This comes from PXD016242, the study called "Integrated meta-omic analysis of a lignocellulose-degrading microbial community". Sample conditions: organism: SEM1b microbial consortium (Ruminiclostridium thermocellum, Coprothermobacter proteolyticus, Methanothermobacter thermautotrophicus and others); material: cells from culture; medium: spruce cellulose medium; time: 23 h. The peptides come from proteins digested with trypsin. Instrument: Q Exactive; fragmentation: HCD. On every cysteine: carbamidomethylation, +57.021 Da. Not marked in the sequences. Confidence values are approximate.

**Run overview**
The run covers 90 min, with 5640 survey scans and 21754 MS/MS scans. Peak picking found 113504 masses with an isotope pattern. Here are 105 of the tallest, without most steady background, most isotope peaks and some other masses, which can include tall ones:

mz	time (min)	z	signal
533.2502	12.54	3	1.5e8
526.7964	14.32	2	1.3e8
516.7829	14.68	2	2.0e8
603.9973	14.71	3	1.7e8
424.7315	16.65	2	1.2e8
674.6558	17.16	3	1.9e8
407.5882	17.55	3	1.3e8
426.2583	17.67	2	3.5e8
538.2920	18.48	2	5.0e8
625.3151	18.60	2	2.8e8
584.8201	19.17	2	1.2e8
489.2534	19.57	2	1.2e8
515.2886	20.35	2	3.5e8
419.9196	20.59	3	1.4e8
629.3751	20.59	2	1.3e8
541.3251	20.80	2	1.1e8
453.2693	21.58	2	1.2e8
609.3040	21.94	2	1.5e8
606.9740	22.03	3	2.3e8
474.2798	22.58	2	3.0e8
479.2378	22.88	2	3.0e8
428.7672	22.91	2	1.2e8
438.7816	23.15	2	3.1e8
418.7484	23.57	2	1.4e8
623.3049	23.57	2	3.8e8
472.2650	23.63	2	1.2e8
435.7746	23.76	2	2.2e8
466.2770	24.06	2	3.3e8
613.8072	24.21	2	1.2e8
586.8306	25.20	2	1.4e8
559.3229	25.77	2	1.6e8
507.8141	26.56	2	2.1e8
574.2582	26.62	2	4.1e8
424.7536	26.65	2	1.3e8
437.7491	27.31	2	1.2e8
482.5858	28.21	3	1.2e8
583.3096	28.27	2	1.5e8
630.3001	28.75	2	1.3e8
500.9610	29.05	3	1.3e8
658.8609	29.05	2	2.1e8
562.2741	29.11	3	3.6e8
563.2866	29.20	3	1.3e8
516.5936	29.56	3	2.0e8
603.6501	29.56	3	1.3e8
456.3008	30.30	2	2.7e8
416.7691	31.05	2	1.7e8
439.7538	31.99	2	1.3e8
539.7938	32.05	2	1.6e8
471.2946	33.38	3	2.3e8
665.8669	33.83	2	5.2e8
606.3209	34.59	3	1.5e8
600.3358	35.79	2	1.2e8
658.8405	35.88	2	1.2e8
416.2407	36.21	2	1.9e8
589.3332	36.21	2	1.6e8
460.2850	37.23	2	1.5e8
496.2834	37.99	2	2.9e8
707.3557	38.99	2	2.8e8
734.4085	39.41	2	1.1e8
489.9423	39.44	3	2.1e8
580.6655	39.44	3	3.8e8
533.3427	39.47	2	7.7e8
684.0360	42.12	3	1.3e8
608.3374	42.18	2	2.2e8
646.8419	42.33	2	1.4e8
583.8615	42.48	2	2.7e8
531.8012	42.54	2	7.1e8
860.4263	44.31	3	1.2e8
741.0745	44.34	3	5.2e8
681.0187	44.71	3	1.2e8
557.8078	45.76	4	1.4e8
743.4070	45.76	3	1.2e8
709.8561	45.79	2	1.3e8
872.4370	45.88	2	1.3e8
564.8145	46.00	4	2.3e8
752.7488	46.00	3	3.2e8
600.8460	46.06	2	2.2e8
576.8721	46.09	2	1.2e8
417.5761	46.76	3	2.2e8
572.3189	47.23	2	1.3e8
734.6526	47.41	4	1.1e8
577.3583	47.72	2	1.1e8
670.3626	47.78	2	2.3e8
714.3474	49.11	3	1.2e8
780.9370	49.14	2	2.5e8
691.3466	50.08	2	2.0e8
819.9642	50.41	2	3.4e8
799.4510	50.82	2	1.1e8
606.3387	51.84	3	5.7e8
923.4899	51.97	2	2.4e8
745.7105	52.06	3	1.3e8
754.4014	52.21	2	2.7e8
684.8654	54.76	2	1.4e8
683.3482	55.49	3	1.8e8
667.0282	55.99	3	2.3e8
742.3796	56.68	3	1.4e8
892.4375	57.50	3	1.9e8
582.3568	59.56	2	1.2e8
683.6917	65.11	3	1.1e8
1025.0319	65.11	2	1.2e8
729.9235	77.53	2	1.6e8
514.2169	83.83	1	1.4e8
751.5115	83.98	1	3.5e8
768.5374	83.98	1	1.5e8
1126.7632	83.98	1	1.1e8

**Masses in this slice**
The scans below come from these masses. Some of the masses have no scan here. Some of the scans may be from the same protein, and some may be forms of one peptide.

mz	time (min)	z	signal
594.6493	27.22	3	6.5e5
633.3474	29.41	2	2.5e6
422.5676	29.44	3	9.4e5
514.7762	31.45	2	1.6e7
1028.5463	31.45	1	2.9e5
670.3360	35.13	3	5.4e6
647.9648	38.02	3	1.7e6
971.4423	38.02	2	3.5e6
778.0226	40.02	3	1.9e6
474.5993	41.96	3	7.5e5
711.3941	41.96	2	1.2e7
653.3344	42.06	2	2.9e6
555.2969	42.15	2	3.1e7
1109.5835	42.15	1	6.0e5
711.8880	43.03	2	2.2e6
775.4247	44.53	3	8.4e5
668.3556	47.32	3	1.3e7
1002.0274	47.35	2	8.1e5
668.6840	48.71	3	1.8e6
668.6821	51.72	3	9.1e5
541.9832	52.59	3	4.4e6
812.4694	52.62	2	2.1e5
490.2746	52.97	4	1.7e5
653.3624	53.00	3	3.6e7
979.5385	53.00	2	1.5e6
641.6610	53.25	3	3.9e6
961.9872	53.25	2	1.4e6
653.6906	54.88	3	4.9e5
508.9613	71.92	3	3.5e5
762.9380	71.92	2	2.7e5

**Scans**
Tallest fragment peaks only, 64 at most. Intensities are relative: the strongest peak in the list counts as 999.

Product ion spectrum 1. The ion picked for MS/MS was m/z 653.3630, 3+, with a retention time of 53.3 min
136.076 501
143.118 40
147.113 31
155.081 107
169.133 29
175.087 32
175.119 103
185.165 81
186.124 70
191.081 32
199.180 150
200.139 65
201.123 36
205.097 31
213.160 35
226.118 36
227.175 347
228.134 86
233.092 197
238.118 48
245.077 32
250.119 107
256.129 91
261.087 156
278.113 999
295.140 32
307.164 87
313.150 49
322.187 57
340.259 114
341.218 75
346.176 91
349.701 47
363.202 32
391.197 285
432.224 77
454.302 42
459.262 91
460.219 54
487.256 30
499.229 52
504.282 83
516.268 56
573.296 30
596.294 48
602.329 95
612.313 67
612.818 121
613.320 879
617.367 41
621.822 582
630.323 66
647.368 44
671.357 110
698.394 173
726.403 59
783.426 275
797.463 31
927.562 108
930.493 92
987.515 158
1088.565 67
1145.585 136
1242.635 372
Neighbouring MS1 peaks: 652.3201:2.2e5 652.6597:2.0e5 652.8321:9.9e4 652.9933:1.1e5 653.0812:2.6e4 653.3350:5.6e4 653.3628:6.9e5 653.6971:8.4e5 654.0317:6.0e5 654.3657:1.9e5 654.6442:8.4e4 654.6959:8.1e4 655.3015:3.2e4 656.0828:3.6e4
Call: YNILLVPGTGFGLPGHFR [near certain, 99%]
What each peak is: 278.113: b2, 613.320: y5, 621.822: y12++, 136.076: Y immonium, 1242.635: y12, 227.175: internal IL, 391.197: b3, 783.426: y7, 987.515: y9, 261.087: b2-NH3, 199.180: internal IL-CO, 1145.585: y11, 612.818: y12-H2O++, 340.259: internal ILL, 671.357: y13++, 155.081: internal PG, 250.119: a2, 175.119: y1, 930.493: y8, 256.129: internal PGT, 307.164: y5++, 228.134: internal NI, 504.282: b4, 185.165: internal LV-CO, 341.218: internal NIL, 1088.565: y10, 200.139: internal NI-CO, 726.403: y6, 322.187: y2, 516.268: y4, 460.219: internal PGTGF, 313.150: internal PGTG, 238.118: internal PGT-H2O, 596.294: y5-NH3, 454.302: internal NILL, 617.367: b5, 213.160: internal LV, 363.202: a3, 205.097: internal GF, 487.256: b4-NH3, 573.296: y11++

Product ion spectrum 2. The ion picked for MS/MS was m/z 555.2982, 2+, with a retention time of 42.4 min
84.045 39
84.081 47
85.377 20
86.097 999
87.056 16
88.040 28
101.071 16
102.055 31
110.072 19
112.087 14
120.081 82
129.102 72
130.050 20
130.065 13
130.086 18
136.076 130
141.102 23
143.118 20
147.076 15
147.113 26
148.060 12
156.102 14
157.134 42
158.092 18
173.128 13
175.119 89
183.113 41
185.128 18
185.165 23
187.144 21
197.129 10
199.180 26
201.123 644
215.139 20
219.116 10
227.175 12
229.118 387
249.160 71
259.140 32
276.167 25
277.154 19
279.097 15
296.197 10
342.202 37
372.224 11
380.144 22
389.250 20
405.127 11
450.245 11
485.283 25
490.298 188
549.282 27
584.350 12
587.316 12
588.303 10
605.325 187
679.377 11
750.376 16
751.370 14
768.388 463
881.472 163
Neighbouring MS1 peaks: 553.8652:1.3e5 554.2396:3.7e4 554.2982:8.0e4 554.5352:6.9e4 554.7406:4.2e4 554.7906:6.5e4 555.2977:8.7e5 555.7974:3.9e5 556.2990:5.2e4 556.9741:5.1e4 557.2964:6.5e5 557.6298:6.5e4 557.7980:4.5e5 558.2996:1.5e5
Call: DLIYDTLTR [near certain, 99%]
What each peak is: 86.097: L/I immonium, 201.123: a2, 768.388: y6, 229.118: b2, 490.298: y4, 605.325: y5, 881.472: y7, 136.076: Y immonium, 175.119: y1, 249.160: internal IY-CO, 342.202: b3, 259.140: y2-NH3, 88.040: a1, 199.180: internal LI-CO, 276.167: y2, 380.144: internal YDT, 187.144: internal TL-CO, 389.250: y3, 215.139: internal TL, 277.154: internal IY, 158.092: y1-NH3, 750.376: y6-H2O, 279.097: internal YD, 112.087: R-NH3 immonium, 587.316: y5-H2O, 227.175: internal LI, 372.224: y3-NH3, 588.303: y5-NH3, 197.129: internal TL-H2O

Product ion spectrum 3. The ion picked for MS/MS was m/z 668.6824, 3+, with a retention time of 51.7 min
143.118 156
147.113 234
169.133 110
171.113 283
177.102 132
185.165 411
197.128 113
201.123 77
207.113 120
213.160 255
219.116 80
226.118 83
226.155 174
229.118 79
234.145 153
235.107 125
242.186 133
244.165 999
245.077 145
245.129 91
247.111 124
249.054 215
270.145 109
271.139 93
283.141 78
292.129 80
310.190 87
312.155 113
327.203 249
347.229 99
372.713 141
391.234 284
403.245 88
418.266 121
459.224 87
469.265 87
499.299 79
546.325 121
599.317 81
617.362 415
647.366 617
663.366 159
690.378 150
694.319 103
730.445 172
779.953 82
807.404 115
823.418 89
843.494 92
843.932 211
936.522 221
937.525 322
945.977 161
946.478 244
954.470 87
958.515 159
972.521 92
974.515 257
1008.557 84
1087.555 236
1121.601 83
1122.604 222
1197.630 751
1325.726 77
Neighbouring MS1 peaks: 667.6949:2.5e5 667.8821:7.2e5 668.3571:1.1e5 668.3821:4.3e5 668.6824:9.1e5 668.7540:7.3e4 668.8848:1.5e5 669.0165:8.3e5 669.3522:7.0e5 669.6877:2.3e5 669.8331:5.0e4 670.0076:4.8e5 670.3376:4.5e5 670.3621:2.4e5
Call: no reliable match

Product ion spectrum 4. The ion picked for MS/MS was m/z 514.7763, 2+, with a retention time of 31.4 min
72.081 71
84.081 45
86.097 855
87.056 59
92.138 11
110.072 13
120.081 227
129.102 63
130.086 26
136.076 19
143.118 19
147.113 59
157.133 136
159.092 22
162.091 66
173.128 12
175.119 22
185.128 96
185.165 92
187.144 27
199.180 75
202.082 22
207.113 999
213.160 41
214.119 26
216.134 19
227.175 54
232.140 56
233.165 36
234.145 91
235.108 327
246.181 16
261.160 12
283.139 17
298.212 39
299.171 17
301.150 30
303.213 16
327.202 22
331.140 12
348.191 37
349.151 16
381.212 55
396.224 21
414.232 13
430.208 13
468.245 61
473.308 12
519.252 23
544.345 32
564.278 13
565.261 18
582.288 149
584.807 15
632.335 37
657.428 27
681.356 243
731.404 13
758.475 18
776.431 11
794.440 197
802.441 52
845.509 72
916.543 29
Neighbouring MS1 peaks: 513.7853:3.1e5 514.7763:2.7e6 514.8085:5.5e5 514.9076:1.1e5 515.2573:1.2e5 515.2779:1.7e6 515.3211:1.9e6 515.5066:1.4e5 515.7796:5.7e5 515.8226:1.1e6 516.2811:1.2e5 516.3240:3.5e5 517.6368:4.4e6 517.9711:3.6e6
Call: SFIVNSFSK [near certain, 99%]
What each peak is: 207.113: a2, 86.097: L/I immonium, 235.108: b2, 681.356: y6, 120.081: F immonium, 794.440: y7, 582.288: y5, 185.165: internal IV-CO, 234.145: y2, 72.081: V immonium, 129.102: y1-H2O, 468.245: y4, 87.056: N immonium, 147.113: y1, 381.212: y3, 84.081: K-NH3 immonium, 213.160: internal IV, 348.191: b3, 233.165: internal FI-CO, 301.150: internal VNS, 130.086: y1-NH3, 214.119: internal VN, 327.202: internal IVN, 202.082: internal NS, 216.134: y2-H2O, 565.261: y5-NH3, 283.139: internal VNS-H2O, 349.151: internal NSF, 414.232: internal IVNS, 564.278: y5-H2O, 261.160: internal FI, 331.140: internal NSF-H2O, 776.431: y7-H2O

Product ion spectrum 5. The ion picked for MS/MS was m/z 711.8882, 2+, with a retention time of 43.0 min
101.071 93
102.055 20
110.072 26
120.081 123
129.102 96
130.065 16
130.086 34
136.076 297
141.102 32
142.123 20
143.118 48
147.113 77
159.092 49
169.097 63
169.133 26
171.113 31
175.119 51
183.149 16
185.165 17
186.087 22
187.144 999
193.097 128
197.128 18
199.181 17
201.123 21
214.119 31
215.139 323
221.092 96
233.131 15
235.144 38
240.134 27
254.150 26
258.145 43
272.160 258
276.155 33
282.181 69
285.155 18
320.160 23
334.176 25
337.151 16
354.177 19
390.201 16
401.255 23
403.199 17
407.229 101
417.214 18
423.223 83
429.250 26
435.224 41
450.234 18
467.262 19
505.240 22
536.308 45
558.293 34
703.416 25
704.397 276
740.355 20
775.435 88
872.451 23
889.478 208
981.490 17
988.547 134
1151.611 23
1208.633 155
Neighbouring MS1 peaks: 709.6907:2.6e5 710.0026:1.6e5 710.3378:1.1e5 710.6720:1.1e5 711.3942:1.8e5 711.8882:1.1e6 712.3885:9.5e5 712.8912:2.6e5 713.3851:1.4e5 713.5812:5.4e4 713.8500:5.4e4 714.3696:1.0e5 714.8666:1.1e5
Call: TLGYVNAPALFQ[Deamidated]K [near certain, 99%]
What each peak is: 187.144: a2, 215.139: b2, 136.076: Y immonium, 704.397: y6, 272.160: b3, 889.478: y8, 1208.633: y11, 988.547: y9, 193.097: internal GY-CO, 120.081: F immonium, 407.229: a4, 221.092: internal GY, 129.102: y1-H2O, 775.435: y7, 423.223: y3, 147.113: y1, 282.181: internal PAL, 169.097: internal AP, 143.118: internal LG-CO, 536.308: y4, 258.145: y2-H2O, 435.224: b4, 130.086: y1-NH3, 558.293: internal PALFQ[Deamidated], 276.155: y2, 141.102: internal AP-CO, 214.119: internal VN, 171.113: internal LG, 240.134: internal APA, 254.150: b3-H2O, 429.250: internal PALF, 334.176: internal LGY, 320.160: internal GYV, 1151.611: y10, 872.451: y8-NH3, 186.087: internal NA, 354.177: internal NAPA, 417.214: b4-H2O, 285.155: internal VNA, 197.128: b2-H2O, 390.201: internal LFQ[Deamidated]

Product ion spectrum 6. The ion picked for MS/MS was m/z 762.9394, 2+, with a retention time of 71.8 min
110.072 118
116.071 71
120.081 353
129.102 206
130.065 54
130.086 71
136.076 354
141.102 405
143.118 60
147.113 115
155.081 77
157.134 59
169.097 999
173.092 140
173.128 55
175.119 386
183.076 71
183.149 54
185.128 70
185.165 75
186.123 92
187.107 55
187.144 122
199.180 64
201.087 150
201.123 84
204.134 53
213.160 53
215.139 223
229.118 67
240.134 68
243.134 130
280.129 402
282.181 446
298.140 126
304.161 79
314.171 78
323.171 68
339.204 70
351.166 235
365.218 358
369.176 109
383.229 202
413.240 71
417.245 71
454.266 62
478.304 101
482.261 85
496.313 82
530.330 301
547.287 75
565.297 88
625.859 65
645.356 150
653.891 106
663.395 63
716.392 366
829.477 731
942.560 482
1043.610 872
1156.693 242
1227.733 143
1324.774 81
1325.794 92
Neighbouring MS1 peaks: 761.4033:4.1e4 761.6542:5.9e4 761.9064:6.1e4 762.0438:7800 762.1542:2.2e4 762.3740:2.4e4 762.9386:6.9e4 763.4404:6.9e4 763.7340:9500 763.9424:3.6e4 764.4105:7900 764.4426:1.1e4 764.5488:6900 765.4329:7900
Call: EAPALTIIADLIER [near certain, 99%]
What each peak is: 169.097: internal AP, 1043.610: y9, 829.477: y7, 942.560: y8, 282.181: internal PAL, 141.102: internal AP-CO, 280.129: b3-H2O, 175.119: y1, 716.392: y6, 530.330: y4, 1156.693: y10, 351.166: b4-H2O, 215.139: internal LT, 383.229: internal PALT, 201.087: b2, 645.356: y5, 1227.733: y11, 173.092: a2, 243.134: internal IE, 298.140: b3, 187.144: internal LT-CO, 369.176: b4, 653.891: y12-H2O++, 565.297: b6-H2O, 482.261: b5, 201.123: internal DL-CO, 496.313: internal PALTI, 1324.774: y12, 304.161: y2, 417.245: y3, 183.076: b2-H2O, 413.240: internal IIAD, 185.128: internal AL, 240.134: internal APA, 229.118: internal DL, 454.266: a5, 157.134: internal AL-CO

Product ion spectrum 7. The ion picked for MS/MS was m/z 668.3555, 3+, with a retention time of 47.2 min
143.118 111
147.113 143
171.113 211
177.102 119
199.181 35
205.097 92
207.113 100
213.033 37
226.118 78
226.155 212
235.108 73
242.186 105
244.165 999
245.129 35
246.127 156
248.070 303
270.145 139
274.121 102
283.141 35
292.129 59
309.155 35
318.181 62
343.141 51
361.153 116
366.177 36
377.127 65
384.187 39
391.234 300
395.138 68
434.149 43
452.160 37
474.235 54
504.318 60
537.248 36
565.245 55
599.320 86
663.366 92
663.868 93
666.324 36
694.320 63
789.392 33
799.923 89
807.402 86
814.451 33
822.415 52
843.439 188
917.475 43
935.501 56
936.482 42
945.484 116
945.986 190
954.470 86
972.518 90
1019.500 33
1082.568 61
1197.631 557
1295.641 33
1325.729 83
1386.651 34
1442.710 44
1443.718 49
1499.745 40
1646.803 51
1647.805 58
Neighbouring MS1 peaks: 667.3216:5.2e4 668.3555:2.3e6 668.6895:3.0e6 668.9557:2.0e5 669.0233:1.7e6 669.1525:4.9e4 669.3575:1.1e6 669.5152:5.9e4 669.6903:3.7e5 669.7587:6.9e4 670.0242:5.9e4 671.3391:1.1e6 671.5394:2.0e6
Call: LGFSCIKPQGTFYIFPK [near certain, 99%]
What each peak is: 244.165: y2, 1197.631: y10, 248.070: internal SC, 391.234: y3, 226.155: y2-H2O, 171.113: b2, 945.986: y16++ isotope, 843.439: y14++, 246.127: internal CI-CO, 147.113: y1, 177.102: internal GF-CO, 945.484: y16++, 361.153: internal SCI, 143.118: a2, 242.186: internal IK, 274.121: internal CI, 207.113: internal FS-CO, 663.868: y11++ isotope, 663.366: y11++, 205.097: internal GF, 972.518: y8, 799.923: y13++, 599.320: y10++, 1325.729: y11, 226.118: internal PQ, 235.108: internal FS, 395.138: internal FSC, 377.127: internal FSC-H2O, 694.320: internal PQGTFY, 318.181: b3, 1082.568: y9-H2O, 504.318: y4, 292.129: internal GFS, 565.245: b5, 343.141: internal SCI-H2O, 936.482: y16-H2O++, 1499.745: b13, 384.187: internal PQGT, 452.160: internal GFSC, 537.248: a5, 283.141: internal PQG, 245.129: internal FP, 789.392: b7-NH3, 814.451: y6

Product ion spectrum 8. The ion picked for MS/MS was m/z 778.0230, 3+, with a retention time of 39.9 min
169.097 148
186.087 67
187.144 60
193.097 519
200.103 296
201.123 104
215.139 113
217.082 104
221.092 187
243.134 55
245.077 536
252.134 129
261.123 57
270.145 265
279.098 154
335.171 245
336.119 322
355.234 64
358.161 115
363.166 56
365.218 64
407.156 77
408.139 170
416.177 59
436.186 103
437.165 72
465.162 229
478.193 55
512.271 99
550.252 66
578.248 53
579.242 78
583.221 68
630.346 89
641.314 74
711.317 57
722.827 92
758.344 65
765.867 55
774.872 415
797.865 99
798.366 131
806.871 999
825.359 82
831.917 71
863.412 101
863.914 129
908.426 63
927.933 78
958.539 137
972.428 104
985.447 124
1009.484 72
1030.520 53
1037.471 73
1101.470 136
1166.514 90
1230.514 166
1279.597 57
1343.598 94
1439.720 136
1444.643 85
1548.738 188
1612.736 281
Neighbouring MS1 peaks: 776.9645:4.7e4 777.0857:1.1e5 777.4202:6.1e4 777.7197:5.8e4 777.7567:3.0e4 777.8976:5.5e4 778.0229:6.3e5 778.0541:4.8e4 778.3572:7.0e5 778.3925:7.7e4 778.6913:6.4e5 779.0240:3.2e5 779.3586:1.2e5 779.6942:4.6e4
Call: AAGYN[Deamidated]EIPATLEKFNEM[Oxidation]CEK [near certain, 99%]
What each peak is: 806.871: y13++, 774.872: y13-CH4SO++, 336.119: internal GYN[Deamidated], 200.103: b3, 1612.736: y13, 270.145: internal PAT, 335.171: a4, 465.162: internal GYN[Deamidated]E, 1548.738: y13-CH4SO, 408.139: internal YN[Deamidated]E, 1230.514: y9, 1101.470: y8, 798.366: y13-H2O++ isotope, 252.134: internal PAT-H2O, 863.914: y14++ isotope, 985.447: y16++, 358.161: internal N[Deamidated]EI, 972.428: b10-NH3, 436.186: y3, 863.412: y14++, 512.271: internal PATLE, 797.865: y13-H2O++, 1343.598: y10, 722.827: y11++, 1166.514: y9-CH4SO, 1444.643: y11, 927.933: y15++, 407.156: internal AGYN[Deamidated], 1037.471: y8-CH4SO, 583.221: y4, 758.344: y12++, 1279.597: y10-CH4SO, 363.166: b4, 478.193: b5

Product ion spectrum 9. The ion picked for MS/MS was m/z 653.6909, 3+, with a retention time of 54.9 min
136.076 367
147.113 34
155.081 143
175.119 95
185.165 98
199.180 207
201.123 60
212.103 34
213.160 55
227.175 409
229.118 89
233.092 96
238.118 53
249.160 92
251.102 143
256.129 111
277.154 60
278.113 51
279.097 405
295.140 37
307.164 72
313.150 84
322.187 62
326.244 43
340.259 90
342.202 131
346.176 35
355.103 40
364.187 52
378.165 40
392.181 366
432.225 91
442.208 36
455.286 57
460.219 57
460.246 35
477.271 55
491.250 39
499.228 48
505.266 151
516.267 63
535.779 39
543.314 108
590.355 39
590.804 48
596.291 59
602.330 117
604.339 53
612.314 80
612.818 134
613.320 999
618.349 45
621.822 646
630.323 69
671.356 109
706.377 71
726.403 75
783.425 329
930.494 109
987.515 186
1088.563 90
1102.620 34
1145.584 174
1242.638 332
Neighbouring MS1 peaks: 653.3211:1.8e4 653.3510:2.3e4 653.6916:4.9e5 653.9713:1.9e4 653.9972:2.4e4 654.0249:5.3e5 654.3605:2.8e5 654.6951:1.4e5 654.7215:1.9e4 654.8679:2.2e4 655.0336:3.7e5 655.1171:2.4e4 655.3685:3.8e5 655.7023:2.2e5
Against scan 1, the neutral mass is about 0.98 Da heavier. Shared peaks include scan 1's y7, y8, y9, y10, y11, y12, y12++ and y13++. Moved by the same mass: that scan's b2 to 279.097, b3 to 392.181, b4 to 505.266, b5 to 618.349.
Call: YN[Deamidated]ILLVPGTGFGLPGHFR [near certain, 98%]
What each peak is: 613.320: y5, 621.822: y12++, 227.175: internal IL, 279.097: b2, 136.076: Y immonium, 392.181: b3, 1242.638: y12, 783.425: y7, 199.180: internal IL-CO, 987.515: y9, 1145.584: y11, 505.266: b4, 155.081: internal PG, 251.102: a2, 612.818: y12-H2O++, 342.202: internal N[Deamidated]IL, 256.129: internal PGT, 930.494: y8, 671.356: y13++, 185.165: internal LV-CO, 175.119: y1, 340.259: internal ILL, 1088.563: y10, 229.118: internal N[Deamidated]I, 313.150: internal PGTG, 726.403: y6, 307.164: y5++, 516.267: y4, 322.187: y2, 201.123: internal N[Deamidated]I-CO, 596.291: y5-NH3, 455.286: internal N[Deamidated]ILL, 460.219: internal PGTGF, 213.160: internal LV, 477.271: a4, 238.118: internal PGT-H2O, 364.187: a3, 618.349: b5, 326.244: internal LLV, 590.355: a5, 535.779: y10-H2O++

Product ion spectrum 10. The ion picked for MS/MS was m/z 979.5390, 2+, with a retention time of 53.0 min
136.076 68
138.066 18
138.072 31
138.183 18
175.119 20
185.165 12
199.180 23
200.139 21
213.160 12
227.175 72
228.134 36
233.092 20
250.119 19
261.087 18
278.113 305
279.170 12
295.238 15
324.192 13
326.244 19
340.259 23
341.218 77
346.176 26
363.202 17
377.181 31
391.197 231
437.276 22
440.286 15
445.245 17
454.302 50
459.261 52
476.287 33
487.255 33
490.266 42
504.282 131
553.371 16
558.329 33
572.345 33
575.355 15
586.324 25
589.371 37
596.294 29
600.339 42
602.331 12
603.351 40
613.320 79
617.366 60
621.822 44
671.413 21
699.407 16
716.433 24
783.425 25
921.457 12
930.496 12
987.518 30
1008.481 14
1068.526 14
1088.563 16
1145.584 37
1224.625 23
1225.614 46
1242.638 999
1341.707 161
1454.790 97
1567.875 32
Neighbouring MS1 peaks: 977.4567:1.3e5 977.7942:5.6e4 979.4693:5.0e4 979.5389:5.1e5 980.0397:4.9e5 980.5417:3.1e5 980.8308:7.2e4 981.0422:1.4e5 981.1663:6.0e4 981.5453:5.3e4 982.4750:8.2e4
The same neutral mass as scan 1, at another charge and at about the same time. Shared peaks include scan 1's y5, y7, y8, y9, y10, y11, y12 and y12++.
Call: YNILLVPGTGFGLPGHFR [near certain, 99%]
What each peak is: 1242.638: y12, 278.113: b2, 391.197: b3, 1341.707: y13, 504.282: b4, 1454.790: y14, 613.320: y5, 341.218: internal NIL, 227.175: internal IL, 136.076: Y immonium, 617.366: b5, 454.302: internal NILL, 1225.614: y12-NH3, 621.822: y12++, 600.339: b5-NH3, 1145.584: y11, 589.371: a5, 228.134: internal NI, 476.287: a4, 487.255: b4-NH3, 1567.875: y15, 987.518: y9, 596.294: y5-NH3, 783.425: y7, 716.433: b6, 340.259: internal ILL, 199.180: internal IL-CO, 1224.625: y12-H2O, 200.139: internal NI-CO, 175.119: y1, 326.244: internal LLV, 250.119: a2, 261.087: b2-NH3, 363.202: a3, 699.407: b6-NH3, 1088.563: y10, 213.160: internal LV, 185.165: internal LV-CO, 930.496: y8

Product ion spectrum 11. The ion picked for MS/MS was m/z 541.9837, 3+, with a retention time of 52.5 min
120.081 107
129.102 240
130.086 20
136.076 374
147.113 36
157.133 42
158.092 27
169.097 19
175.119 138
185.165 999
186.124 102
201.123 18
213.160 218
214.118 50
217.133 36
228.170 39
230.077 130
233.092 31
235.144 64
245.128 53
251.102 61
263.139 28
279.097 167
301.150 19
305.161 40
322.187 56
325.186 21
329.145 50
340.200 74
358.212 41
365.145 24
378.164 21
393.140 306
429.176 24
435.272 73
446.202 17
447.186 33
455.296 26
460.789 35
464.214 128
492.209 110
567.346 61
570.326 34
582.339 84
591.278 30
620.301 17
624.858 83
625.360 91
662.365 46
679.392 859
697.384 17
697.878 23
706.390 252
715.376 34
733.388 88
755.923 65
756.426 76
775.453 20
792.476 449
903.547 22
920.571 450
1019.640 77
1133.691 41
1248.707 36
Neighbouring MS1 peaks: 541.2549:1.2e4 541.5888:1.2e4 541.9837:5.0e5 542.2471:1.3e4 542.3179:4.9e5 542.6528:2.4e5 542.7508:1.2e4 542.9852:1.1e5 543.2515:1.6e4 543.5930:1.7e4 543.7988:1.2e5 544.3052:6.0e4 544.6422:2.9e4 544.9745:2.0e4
Call: LVYDNVKLPFLFR [near certain, 99%]
What each peak is: 185.165: a2, 679.392: y5, 920.571: y7, 792.476: y6, 136.076: Y immonium, 393.140: internal YDN, 706.390: y11++, 213.160: b2, 279.097: internal YD, 175.119: y1, 230.077: internal DN, 492.209: internal VYDN, 120.081: F immonium, 186.124: internal NV-CO, 625.360: y10++ isotope, 582.339: y4, 624.858: y10++, 1019.640: y8, 756.426: y12++ isotope, 340.200: y5++, 435.272: y3, 755.923: y12++, 235.144: internal VY-CO, 567.346: y9++, 251.102: internal YD-CO, 322.187: y2, 245.128: internal PF, 214.118: internal NV, 329.145: internal DNV, 662.365: y5-NH3, 358.212: b3-H2O, 1133.691: y9, 305.161: y2-NH3, 228.170: internal VK, 217.133: internal PF-CO, 1248.707: y10, 460.789: y7++, 263.139: internal VY, 158.092: y1-NH3, 455.296: internal NVKL, 697.878: y11-NH3++, 903.547: y7-NH3, 378.164: internal VYD, 775.453: y6-NH3, 697.384: y11-H2O++

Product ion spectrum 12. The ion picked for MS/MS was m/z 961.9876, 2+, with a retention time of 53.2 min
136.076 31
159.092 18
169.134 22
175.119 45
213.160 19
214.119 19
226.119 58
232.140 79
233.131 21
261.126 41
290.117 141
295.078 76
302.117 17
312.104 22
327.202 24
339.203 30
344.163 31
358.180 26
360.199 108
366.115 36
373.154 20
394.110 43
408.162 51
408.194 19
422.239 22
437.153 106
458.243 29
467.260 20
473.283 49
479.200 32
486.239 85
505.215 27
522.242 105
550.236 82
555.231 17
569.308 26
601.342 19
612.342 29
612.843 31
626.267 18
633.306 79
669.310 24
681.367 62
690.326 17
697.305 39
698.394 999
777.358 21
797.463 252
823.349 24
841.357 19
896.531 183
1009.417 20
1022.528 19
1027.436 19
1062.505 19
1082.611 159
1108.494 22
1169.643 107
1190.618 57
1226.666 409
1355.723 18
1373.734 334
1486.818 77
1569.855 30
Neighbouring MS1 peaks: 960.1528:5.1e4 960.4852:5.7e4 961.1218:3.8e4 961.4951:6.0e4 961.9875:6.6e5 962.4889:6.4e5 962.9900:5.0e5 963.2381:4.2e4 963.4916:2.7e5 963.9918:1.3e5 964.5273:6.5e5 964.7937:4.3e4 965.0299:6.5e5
Call: AAM[Oxidation]M[Oxidation]LFGSWVVPQIQGR [near certain, 99%]
What each peak is: 698.394: y6, 1226.666: y11, 1373.734: y12, 797.463: y7, 896.531: y8, 1082.611: y9, 290.117: b3, 360.199: y3, 1169.643: y10, 437.153: b4, 522.242: a5, 486.239: b5-CH4SO, 550.236: b5, 633.306: b6-CH4SO, 232.140: y2, 1486.818: y13, 295.078: internal M[Oxidation]M[Oxidation], 681.367: y6-NH3, 226.119: b3-CH4SO, 408.162: internal M[Oxidation]M[Oxidation]L, 473.283: y4, 175.119: y1, 261.126: internal M[Oxidation]L, 697.305: b6, 366.115: internal AM[Oxidation]M[Oxidation], 479.200: internal AM[Oxidation]M[Oxidation]L, 339.203: internal PQI, 1569.855: y14-CH4SO, 823.349: b8-H2O, 669.310: a6, 1108.494: b10-H2O, 777.358: b8-CH4SO, 233.131: internal M[Oxidation]L-CO, 373.154: b4-CH4SO, 467.260: internal PQIQ, 841.357: b8, 408.194: internal M[Oxidation]LF, 601.342: y5, 1062.505: b10-CH4SO, 1027.436: b9, 159.092: W immonium, 1355.723: y12-H2O, 690.326: b7-CH4SO, 555.231: internal M[Oxidation]M[Oxidation]LF

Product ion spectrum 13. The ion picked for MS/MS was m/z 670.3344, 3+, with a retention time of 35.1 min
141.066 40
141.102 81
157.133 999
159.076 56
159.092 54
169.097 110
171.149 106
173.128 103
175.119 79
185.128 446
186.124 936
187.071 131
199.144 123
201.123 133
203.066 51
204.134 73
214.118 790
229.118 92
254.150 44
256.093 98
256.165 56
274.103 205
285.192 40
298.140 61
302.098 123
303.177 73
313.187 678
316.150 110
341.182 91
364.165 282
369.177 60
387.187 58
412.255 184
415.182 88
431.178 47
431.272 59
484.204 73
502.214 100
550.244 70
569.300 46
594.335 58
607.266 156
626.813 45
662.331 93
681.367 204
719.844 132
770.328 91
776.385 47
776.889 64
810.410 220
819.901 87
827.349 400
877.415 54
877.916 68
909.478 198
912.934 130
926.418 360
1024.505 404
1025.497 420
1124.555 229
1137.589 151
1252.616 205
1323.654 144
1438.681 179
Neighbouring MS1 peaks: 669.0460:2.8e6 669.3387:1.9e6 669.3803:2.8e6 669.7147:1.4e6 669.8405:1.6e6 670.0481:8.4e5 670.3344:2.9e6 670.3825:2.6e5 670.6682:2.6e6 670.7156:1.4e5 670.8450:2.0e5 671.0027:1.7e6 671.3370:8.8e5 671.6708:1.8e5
Call: AIADSLDADIDVESYKQR [near certain, 99%]
What each peak is: 157.133: a2, 185.128: b2, 1024.505: y8, 810.410: y6, 1252.616: y10, 274.103: internal ADS, 681.367: y5, 909.478: y7, 1438.681: y12, 1137.589: y9, 1323.654: y11, 719.844: y12++, 912.934: y16++, 302.098: internal DAD, 316.150: internal DSL, 256.093: internal ADS-H2O, 662.331: y11++, 415.182: internal LDAD, 819.901: y14++, 175.119: y1, 303.177: y2, 877.916: y15++ isotope, 776.889: y13++ isotope, 298.140: internal DSL-H2O, 431.272: y3, 594.335: y4, 387.187: internal IADS, 256.165: b3, 877.415: y15++, 431.178: internal DSLD, 776.385: y13++, 569.300: y9++, 626.813: y10++
Probable second peptide in the scan: NVVVVGYGWCGK, charge 2, m/z 669.34; its peaks: 204.134: y2, 214.118: b2, 313.187: b3, 364.165: y3, 412.255: b4, 550.244: y4, 607.266: y5, 770.328: y6, 827.349: y7, 926.418: y8, 1124.555: y10

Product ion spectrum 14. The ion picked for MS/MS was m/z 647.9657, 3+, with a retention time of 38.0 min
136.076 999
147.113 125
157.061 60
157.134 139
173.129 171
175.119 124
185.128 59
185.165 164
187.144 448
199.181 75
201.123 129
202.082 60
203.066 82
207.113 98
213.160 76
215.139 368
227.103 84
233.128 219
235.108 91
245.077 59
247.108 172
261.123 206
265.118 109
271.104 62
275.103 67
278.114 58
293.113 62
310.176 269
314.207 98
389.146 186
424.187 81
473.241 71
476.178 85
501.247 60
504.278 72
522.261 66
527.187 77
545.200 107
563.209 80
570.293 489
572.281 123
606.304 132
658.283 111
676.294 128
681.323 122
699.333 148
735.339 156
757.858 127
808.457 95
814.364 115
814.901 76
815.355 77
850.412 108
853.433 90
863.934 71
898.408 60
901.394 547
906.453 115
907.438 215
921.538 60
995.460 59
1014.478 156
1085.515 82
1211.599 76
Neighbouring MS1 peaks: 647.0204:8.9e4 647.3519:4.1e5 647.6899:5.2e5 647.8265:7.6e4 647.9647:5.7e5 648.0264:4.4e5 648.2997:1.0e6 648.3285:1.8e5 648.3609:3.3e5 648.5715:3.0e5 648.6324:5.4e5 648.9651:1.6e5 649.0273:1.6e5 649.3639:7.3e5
Call: EYNSSIYAISDEPYYK [near certain, 99%]
What each peak is: 136.076: Y immonium, 901.394: y7, 570.293: y4, 310.176: y2, 233.128: internal PY-CO, 261.123: internal PY, 389.146: b3-H2O, 173.129: internal SI-CO, 1014.478: y8, 699.333: y5, 157.134: internal AI-CO, 201.123: internal SI, 676.294: b6-H2O, 147.113: y1, 814.364: y6, 265.118: a2, 207.113: internal YA-CO, 235.108: internal YA, 476.178: b4-H2O, 227.103: internal EP, 1085.515: y9, 203.066: internal SD, 424.187: internal PYY, 563.209: b5-H2O, 473.241: y3, 275.103: b2-H2O, 293.113: b2, 202.082: internal NS, 898.408: y15-NH3++, 185.128: internal AI, 245.077: internal DE, 278.114: internal YN

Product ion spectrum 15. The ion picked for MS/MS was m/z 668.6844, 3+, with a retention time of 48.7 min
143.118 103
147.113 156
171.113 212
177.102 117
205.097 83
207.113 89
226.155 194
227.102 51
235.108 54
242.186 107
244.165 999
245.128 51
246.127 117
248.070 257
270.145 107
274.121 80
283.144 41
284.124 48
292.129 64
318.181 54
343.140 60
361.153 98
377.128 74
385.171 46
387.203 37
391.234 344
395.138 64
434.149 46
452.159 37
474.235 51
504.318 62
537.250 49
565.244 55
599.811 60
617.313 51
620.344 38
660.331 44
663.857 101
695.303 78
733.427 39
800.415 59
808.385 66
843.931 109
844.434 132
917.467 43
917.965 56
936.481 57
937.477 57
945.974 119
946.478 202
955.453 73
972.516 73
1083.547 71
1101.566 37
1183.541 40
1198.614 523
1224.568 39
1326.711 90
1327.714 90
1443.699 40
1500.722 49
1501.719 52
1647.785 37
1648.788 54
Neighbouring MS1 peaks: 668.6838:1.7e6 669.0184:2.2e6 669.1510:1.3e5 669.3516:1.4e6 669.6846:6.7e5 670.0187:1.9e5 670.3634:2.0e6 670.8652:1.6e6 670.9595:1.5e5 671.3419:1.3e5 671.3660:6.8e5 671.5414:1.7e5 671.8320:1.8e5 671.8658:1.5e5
Against scan 7, the neutral mass is about 0.99 Da heavier. Shared peaks include scan 7's b2, b3, b5, y1, y2, y3, y4 and y8. Shifted by that mass, divided by the ion's charge: that scan's b13 to 1500.722, y10 to 1198.614, y10++ to 599.811, y11 to 1326.711, y11++ to 663.857.
Call: LGFSCIKPQ[Deamidated]GTFYIFPK [near certain, 98%]
What each peak is: 244.165: y2, 1198.614: y10, 391.234: y3, 248.070: internal SC, 171.113: b2, 946.478: y16++ isotope, 226.155: y2-H2O, 147.113: y1, 844.434: y14++ isotope, 945.974: y16++, 246.127: internal CI-CO, 177.102: internal GF-CO, 843.931: y14++, 242.186: internal IK, 143.118: a2, 663.857: y11++, 361.153: internal SCI, 1327.714: y11 isotope, 1326.711: y11, 207.113: internal FS-CO, 205.097: internal GF, 274.121: internal CI, 695.303: internal PQ[Deamidated]GTFY, 377.128: internal FSC-H2O, 972.516: y8, 1083.547: y9-H2O, 292.129: internal GFS, 395.138: internal FSC, 504.318: y4, 599.811: y10++, 343.140: internal SCI-H2O, 800.415: y13++, 917.965: y15++ isotope, 565.244: b5, 235.108: internal FS, 318.181: b3, 1501.719: b13 isotope, 227.102: internal PQ[Deamidated], 245.128: internal FP, 537.250: a5, 1500.722: b13, 284.124: internal PQ[Deamidated]G, 385.171: internal PQ[Deamidated]GT, 660.331: b12-H2O++, 917.467: y15++, 387.203: b4-H2O, 1101.566: y9, 452.159: internal GFSC

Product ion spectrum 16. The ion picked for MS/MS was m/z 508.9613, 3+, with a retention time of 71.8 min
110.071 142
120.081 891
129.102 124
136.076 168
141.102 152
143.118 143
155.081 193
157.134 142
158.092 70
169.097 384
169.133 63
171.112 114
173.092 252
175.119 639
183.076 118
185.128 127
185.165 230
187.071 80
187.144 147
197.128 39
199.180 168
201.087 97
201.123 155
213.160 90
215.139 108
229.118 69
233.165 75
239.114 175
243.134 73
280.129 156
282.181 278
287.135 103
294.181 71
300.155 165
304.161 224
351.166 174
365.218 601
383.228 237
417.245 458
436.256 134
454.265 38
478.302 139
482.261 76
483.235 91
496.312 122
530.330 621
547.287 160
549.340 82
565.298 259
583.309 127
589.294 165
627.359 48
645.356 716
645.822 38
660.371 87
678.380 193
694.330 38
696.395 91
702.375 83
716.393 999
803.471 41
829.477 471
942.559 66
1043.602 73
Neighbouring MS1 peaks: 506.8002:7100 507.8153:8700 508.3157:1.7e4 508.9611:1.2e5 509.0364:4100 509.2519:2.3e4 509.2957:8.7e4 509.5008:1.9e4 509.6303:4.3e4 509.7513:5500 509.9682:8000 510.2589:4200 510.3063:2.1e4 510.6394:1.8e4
Same neutral mass as scan 6, at another charge and at about the same time. Shared peaks include scan 6's y2, y3, y4, y5, y6, y7, y8 and y9.
Call: EAPALTIIADLIER [near certain, 99%]
What each peak is: 716.393: y6, 645.356: y5, 175.119: y1, 530.330: y4, 829.477: y7, 417.245: y3, 169.097: internal AP, 282.181: internal PAL, 565.298: b6-H2O, 173.092: a2, 383.228: internal PALT, 304.161: y2, 678.380: b7-H2O, 351.166: b4-H2O, 300.155: internal IAD, 280.129: b3-H2O, 201.123: internal DL-CO, 141.102: internal AP-CO, 187.144: internal LT-CO, 157.134: internal AL-CO, 185.128: internal AL, 583.309: b6, 496.312: internal PALTI, 183.076: b2-H2O, 215.139: internal LT, 287.135: y2-NH3, 201.087: b2, 696.395: b7, 187.071: internal AD, 482.261: b5, 243.134: internal IE, 1043.602: y9, 158.092: y1-NH3, 229.118: internal DL, 942.559: y8, 197.128: internal LT-H2O, 454.265: a5

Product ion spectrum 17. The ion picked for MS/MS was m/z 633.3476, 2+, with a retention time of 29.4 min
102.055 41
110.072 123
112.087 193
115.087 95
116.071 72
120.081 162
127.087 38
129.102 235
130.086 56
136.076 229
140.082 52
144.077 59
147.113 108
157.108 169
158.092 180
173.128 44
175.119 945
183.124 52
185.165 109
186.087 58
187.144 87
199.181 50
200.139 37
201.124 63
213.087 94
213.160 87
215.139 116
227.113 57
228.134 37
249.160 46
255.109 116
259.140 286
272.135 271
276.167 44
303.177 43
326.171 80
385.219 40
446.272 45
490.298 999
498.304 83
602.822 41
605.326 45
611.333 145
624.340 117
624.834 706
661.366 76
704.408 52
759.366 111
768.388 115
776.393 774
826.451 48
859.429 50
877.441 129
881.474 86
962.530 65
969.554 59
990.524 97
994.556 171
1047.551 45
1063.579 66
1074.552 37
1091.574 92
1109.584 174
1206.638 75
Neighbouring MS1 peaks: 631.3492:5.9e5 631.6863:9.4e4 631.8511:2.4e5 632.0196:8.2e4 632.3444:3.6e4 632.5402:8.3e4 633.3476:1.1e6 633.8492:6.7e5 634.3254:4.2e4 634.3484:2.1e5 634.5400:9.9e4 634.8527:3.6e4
Compared with scan 2, the neutral mass is about 156.10 Da heavier. The peaks in common include that scan's y1, y2, y4, y5, y6 and y7. Shifted by that mass: that scan's b2 to 385.219 (b3 here), b3 to 498.304 (b4 here).
Call: RDLIYDTLTR [near certain, 99%]
What each peak is: 490.298: y4, 175.119: y1, 776.393: b6, 624.834: p-NH3++, 259.140: y2-NH3, 272.135: b2, 136.076: Y immonium, 112.087: R-NH3 immonium, 158.092: y1-NH3, 1109.584: y9, 994.556: y8, 157.108: y1-H2O, 877.441: b7, 624.340: p-H2O++, 255.109: b2-NH3, 215.139: internal TL, 768.388: y6, 759.366: b6-NH3, 990.524: b8, 1091.574: b9, 187.144: internal TL-CO, 881.474: y7, 498.304: b4, 661.366: b5, 1063.579: a9, 962.530: a8, 859.429: b7-H2O, 605.326: y5, 276.167: y2, 385.219: b3, 1074.552: b9-NH3

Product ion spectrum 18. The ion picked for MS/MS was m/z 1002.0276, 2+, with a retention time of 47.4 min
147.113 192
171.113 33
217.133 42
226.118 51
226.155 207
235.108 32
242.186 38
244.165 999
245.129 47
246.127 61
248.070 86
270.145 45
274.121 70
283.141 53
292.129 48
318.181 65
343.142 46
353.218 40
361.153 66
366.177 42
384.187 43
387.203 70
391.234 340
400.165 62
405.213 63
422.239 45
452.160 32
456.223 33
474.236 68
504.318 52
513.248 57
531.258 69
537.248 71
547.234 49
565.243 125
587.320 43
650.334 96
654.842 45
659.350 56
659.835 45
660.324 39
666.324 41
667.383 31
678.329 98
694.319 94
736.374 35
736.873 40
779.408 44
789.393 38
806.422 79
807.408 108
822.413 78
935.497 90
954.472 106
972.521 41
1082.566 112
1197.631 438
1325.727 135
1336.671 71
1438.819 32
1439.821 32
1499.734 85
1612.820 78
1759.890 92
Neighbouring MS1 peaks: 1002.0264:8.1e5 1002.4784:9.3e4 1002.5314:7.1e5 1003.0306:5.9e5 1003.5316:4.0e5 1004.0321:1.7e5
The same neutral mass as scan 7, in a different charge state and at about the same time. The peaks in common include that scan's b13, y1, y2, y3, y4, y8, y10 and y11.
Call: LGFSCIKPQGTFYIFPK [near certain, 99%]
What each peak is: 244.165: y2, 1197.631: y10, 391.234: y3, 226.155: y2-H2O, 147.113: y1, 1325.727: y11, 565.243: b5, 1082.566: y9-H2O, 678.329: b6, 650.334: a6, 694.319: internal PQGTFY, 1759.890: b15, 248.070: internal SC, 1499.734: b13, 806.422: b7, 1612.820: b14, 537.248: a5, 1336.671: b12, 274.121: internal CI, 387.203: b4-H2O, 531.258: internal PQGTF, 361.153: internal SCI, 318.181: b3, 405.213: b4, 246.127: internal CI-CO, 283.141: internal PQG, 504.318: y4, 226.118: internal PQ, 547.234: b5-H2O, 292.129: internal GFS, 245.129: internal FP, 343.142: internal SCI-H2O, 659.835: b12-H2O++, 384.187: internal PQGT, 217.133: internal FP-CO, 972.521: y8, 660.324: b6-H2O, 789.393: b7-NH3, 242.186: internal IK, 171.113: b2, 452.160: internal GFSC, 1439.821: y12 isotope, 1438.819: y12, 235.108: internal FS, 667.383: y5

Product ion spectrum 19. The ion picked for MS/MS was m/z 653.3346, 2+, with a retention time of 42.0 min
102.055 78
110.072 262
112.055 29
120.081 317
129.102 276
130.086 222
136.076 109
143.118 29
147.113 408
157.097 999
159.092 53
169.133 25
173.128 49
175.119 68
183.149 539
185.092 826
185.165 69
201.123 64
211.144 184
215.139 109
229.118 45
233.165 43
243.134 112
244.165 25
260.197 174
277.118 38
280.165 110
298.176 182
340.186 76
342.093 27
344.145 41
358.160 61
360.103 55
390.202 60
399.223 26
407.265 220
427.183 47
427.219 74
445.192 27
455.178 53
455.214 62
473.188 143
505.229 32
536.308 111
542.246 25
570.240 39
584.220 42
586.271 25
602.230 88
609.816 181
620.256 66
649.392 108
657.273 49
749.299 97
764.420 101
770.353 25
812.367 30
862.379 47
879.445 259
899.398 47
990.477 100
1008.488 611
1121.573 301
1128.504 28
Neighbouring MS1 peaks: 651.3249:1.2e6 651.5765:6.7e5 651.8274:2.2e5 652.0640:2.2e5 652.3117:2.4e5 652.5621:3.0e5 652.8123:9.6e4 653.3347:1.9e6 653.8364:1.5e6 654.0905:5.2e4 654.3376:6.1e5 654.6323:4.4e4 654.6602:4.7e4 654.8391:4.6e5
Call: SPIEDDIQ[Deamidated]FIK [near certain, 99%]
What each peak is: 157.097: a2, 185.092: b2, 1008.488: y8, 183.149: internal PI-CO, 147.113: y1, 120.081: F immonium, 1121.573: y9, 129.102: y1-H2O, 879.445: y7, 130.086: y1-NH3, 407.265: y3, 211.144: internal PI, 298.176: b3, 609.816: y10++, 260.197: y2, 473.188: internal IEDD, 243.134: internal IE, 536.308: y4, 280.165: b3-H2O, 215.139: internal IE-CO, 649.392: y5, 764.420: y6, 990.477: y8-H2O, 102.055: E immonium, 340.186: internal PIE, 427.219: b4, 201.123: internal DI-CO, 455.214: internal PIED, 358.160: internal IED, 390.202: internal IQ[Deamidated]F, 360.103: internal EDD, 657.273: b6, 899.398: b8, 229.118: internal DI, 344.145: internal DDI, 570.240: internal PIEDD, 277.118: internal Q[Deamidated]F, 505.229: internal DIQ[Deamidated]F, 342.093: internal EDD-H2O, 399.223: a4, 770.353: b7, 542.246: b5

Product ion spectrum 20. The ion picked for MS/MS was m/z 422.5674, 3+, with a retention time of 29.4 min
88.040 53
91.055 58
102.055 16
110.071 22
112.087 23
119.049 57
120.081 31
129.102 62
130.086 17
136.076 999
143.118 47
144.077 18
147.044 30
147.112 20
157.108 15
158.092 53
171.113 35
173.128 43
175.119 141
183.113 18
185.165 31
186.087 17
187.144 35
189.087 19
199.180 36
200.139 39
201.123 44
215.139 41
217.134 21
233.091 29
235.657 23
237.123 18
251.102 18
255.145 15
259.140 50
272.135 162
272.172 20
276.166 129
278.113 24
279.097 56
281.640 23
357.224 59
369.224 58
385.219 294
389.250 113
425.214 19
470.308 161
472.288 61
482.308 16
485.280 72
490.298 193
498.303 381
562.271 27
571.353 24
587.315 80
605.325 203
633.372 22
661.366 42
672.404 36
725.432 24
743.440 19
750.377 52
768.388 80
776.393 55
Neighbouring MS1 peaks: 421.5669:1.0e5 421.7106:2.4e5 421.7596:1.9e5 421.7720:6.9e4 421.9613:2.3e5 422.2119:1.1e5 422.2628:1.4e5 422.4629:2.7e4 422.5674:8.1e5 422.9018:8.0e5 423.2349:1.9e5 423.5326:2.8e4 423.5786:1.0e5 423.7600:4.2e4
The same neutral mass as scan 17, in a different charge state and at about the same time. Recurring here: scan 17's b4, b5, b6, y1, y2, y4, y5 and y6.
Call: RDLIYDTLTR [near certain, 99%]
What each peak is: 136.076: Y immonium, 498.303: b4, 385.219: b3, 605.325: y5, 490.298: y4, 272.135: b2, 470.308: a4, 175.119: y1, 276.166: y2, 389.250: y3, 587.315: y5-H2O, 768.388: y6, 472.288: y4-H2O, 357.224: a3, 279.097: internal YD, 776.393: b6, 158.092: y1-NH3, 88.040: D immonium, 750.377: y6-H2O, 259.140: y2-NH3, 661.366: b5, 215.139: internal TL, 187.144: internal TL-CO, 112.087: R-NH3 immonium, 633.372: a5, 251.102: internal YD-CO, 157.108: y1-H2O

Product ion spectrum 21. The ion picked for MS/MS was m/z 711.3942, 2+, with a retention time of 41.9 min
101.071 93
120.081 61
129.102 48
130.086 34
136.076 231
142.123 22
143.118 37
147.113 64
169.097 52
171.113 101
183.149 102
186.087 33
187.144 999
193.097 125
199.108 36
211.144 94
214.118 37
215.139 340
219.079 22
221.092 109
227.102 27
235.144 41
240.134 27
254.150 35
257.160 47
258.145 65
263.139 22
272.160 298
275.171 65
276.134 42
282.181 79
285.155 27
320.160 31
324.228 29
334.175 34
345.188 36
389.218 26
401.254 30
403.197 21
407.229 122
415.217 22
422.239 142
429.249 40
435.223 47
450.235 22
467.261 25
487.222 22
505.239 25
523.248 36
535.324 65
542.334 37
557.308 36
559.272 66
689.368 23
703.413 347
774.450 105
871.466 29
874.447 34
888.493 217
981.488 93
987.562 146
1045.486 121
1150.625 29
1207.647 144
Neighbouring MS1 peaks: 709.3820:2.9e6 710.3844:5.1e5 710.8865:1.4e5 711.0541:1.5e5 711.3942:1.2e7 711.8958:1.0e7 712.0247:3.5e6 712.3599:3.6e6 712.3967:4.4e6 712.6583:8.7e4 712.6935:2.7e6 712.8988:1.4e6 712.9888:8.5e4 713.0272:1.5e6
Relative to scan 5, the neutral mass is about 0.99 Da lighter. Recurring here: scan 5's b2, b3, b4 and y1. Shifted by that mass: scan 5's y2 to 275.171, y3 to 422.239, y4 to 535.324, y6 to 703.413, y7 to 774.450.
Call: TLGYVNAPALFQK [near certain, 99%]
What each peak is: 187.144: a2, 703.413: y6, 215.139: b2, 272.160: b3, 136.076: Y immonium, 888.493: y8, 987.562: y9, 1207.647: y11, 422.239: y3, 193.097: internal GY-CO, 407.229: a4, 221.092: internal GY, 774.450: y7, 171.113: internal LG, 101.071: Q immonium, 282.181: internal PAL, 258.145: y2-NH3, 535.324: y4, 275.171: y2, 147.113: y1, 120.081: F immonium, 169.097: internal AP, 129.102: y1-H2O, 435.223: b4, 257.160: y2-H2O, 276.134: internal FQ, 235.144: internal YV-CO, 429.249: internal PALF, 214.118: internal VN, 143.118: internal LG-CO, 557.308: internal PALFQ, 254.150: b3-H2O, 130.086: y1-NH3, 334.175: internal LGY, 186.087: internal NA, 320.160: internal GYV, 871.466: y8-NH3, 1150.625: y10, 285.155: internal VNA, 240.134: internal APA, 389.218: internal LFQ, 263.139: internal YV

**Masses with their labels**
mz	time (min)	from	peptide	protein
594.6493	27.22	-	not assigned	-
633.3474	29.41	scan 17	RDLIYDTLTR	Aminotransferase (A3DCY7)
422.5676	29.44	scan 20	RDLIYDTLTR	Aminotransferase (A3DCY7)
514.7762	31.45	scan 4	SFIVNSFSK	Aminotransferase (A3DCY7)
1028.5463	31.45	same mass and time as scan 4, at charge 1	SFIVNSFSK	Aminotransferase (A3DCY7)
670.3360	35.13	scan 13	AIADSLDADIDVESYKQR	Aminotransferase (A3DCY7)
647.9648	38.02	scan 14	EYNSSIYAISDEPYYK	Aminotransferase (A3DCY7)
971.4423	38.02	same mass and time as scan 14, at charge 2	EYNSSIYAISDEPYYK	Aminotransferase (A3DCY7)
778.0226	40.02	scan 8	AAGYN[Deamidated]EIPATLEKFNEM[Oxidation]CEK	Extracellular solute-binding protein family 1 (L7VLV4)
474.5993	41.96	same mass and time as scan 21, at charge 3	TLGYVNAPALFQK	Aminotransferase (A3DCY7)
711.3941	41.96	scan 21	TLGYVNAPALFQK	Aminotransferase (A3DCY7)
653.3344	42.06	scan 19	SPIEDDIQ[Deamidated]FIK	Aminotransferase (A3DCY7)
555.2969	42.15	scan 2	DLIYDTLTR	Aminotransferase (A3DCY7)
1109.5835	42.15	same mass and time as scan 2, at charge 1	DLIYDTLTR	Aminotransferase (A3DCY7)
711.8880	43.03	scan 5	TLGYVNAPALFQ[Deamidated]K	Aminotransferase (A3DCY7)
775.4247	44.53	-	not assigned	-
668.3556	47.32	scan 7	LGFSCIKPQGTFYIFPK	Aminotransferase (A3DCY7)
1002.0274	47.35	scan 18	LGFSCIKPQGTFYIFPK	Aminotransferase (A3DCY7)
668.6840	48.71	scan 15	LGFSCIKPQ[Deamidated]GTFYIFPK	Aminotransferase (A3DCY7)
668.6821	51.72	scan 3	not assigned	-
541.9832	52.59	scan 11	LVYDNVKLPFLFR	Aminotransferase (A3DCY7)
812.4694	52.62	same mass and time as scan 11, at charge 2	LVYDNVKLPFLFR	Aminotransferase (A3DCY7)
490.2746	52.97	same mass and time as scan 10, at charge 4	YNILLVPGTGFGLPGHFR	Aminotransferase (A3DCY7)
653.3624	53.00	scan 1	YNILLVPGTGFGLPGHFR	Aminotransferase (A3DCY7)
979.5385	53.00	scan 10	YNILLVPGTGFGLPGHFR	Aminotransferase (A3DCY7)
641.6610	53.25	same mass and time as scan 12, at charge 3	AAM[Oxidation]M[Oxidation]LFGSWVVPQIQGR	Extracellular solute-binding protein family 1 (L7VLV4)
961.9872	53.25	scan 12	AAM[Oxidation]M[Oxidation]LFGSWVVPQIQGR	Extracellular solute-binding protein family 1 (L7VLV4)
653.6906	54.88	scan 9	YN[Deamidated]ILLVPGTGFGLPGHFR	Aminotransferase (A3DCY7)
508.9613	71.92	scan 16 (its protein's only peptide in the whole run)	EAPALTIIADLIER	UDP-glucose 6-dehydrogenase (A3DF55) (rests on one peptide)
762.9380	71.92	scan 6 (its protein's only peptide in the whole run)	EAPALTIIADLIER	UDP-glucose 6-dehydrogenase (A3DF55) (rests on one peptide)

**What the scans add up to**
- Scans 1, 2, 4, 5, 7, 9, 10, 11, 13, 14, 15, 17, 18, 19, 20 and 21: 10 peptides of Aminotransferase (Cthe_0580, A3DCY7, Acetivibrio thermocellus). These scans cover residues 204-232, 237-245, 279-347 and 352-369 of its 397 residues.
- Scans 8 and 12: 2 peptides of Extracellular solute-binding protein family 1 (Cst_c04690, L7VLV4, Thermoclostridium stercorarium). These scans cover residues 189-208 and 296-312 of its 475 residues.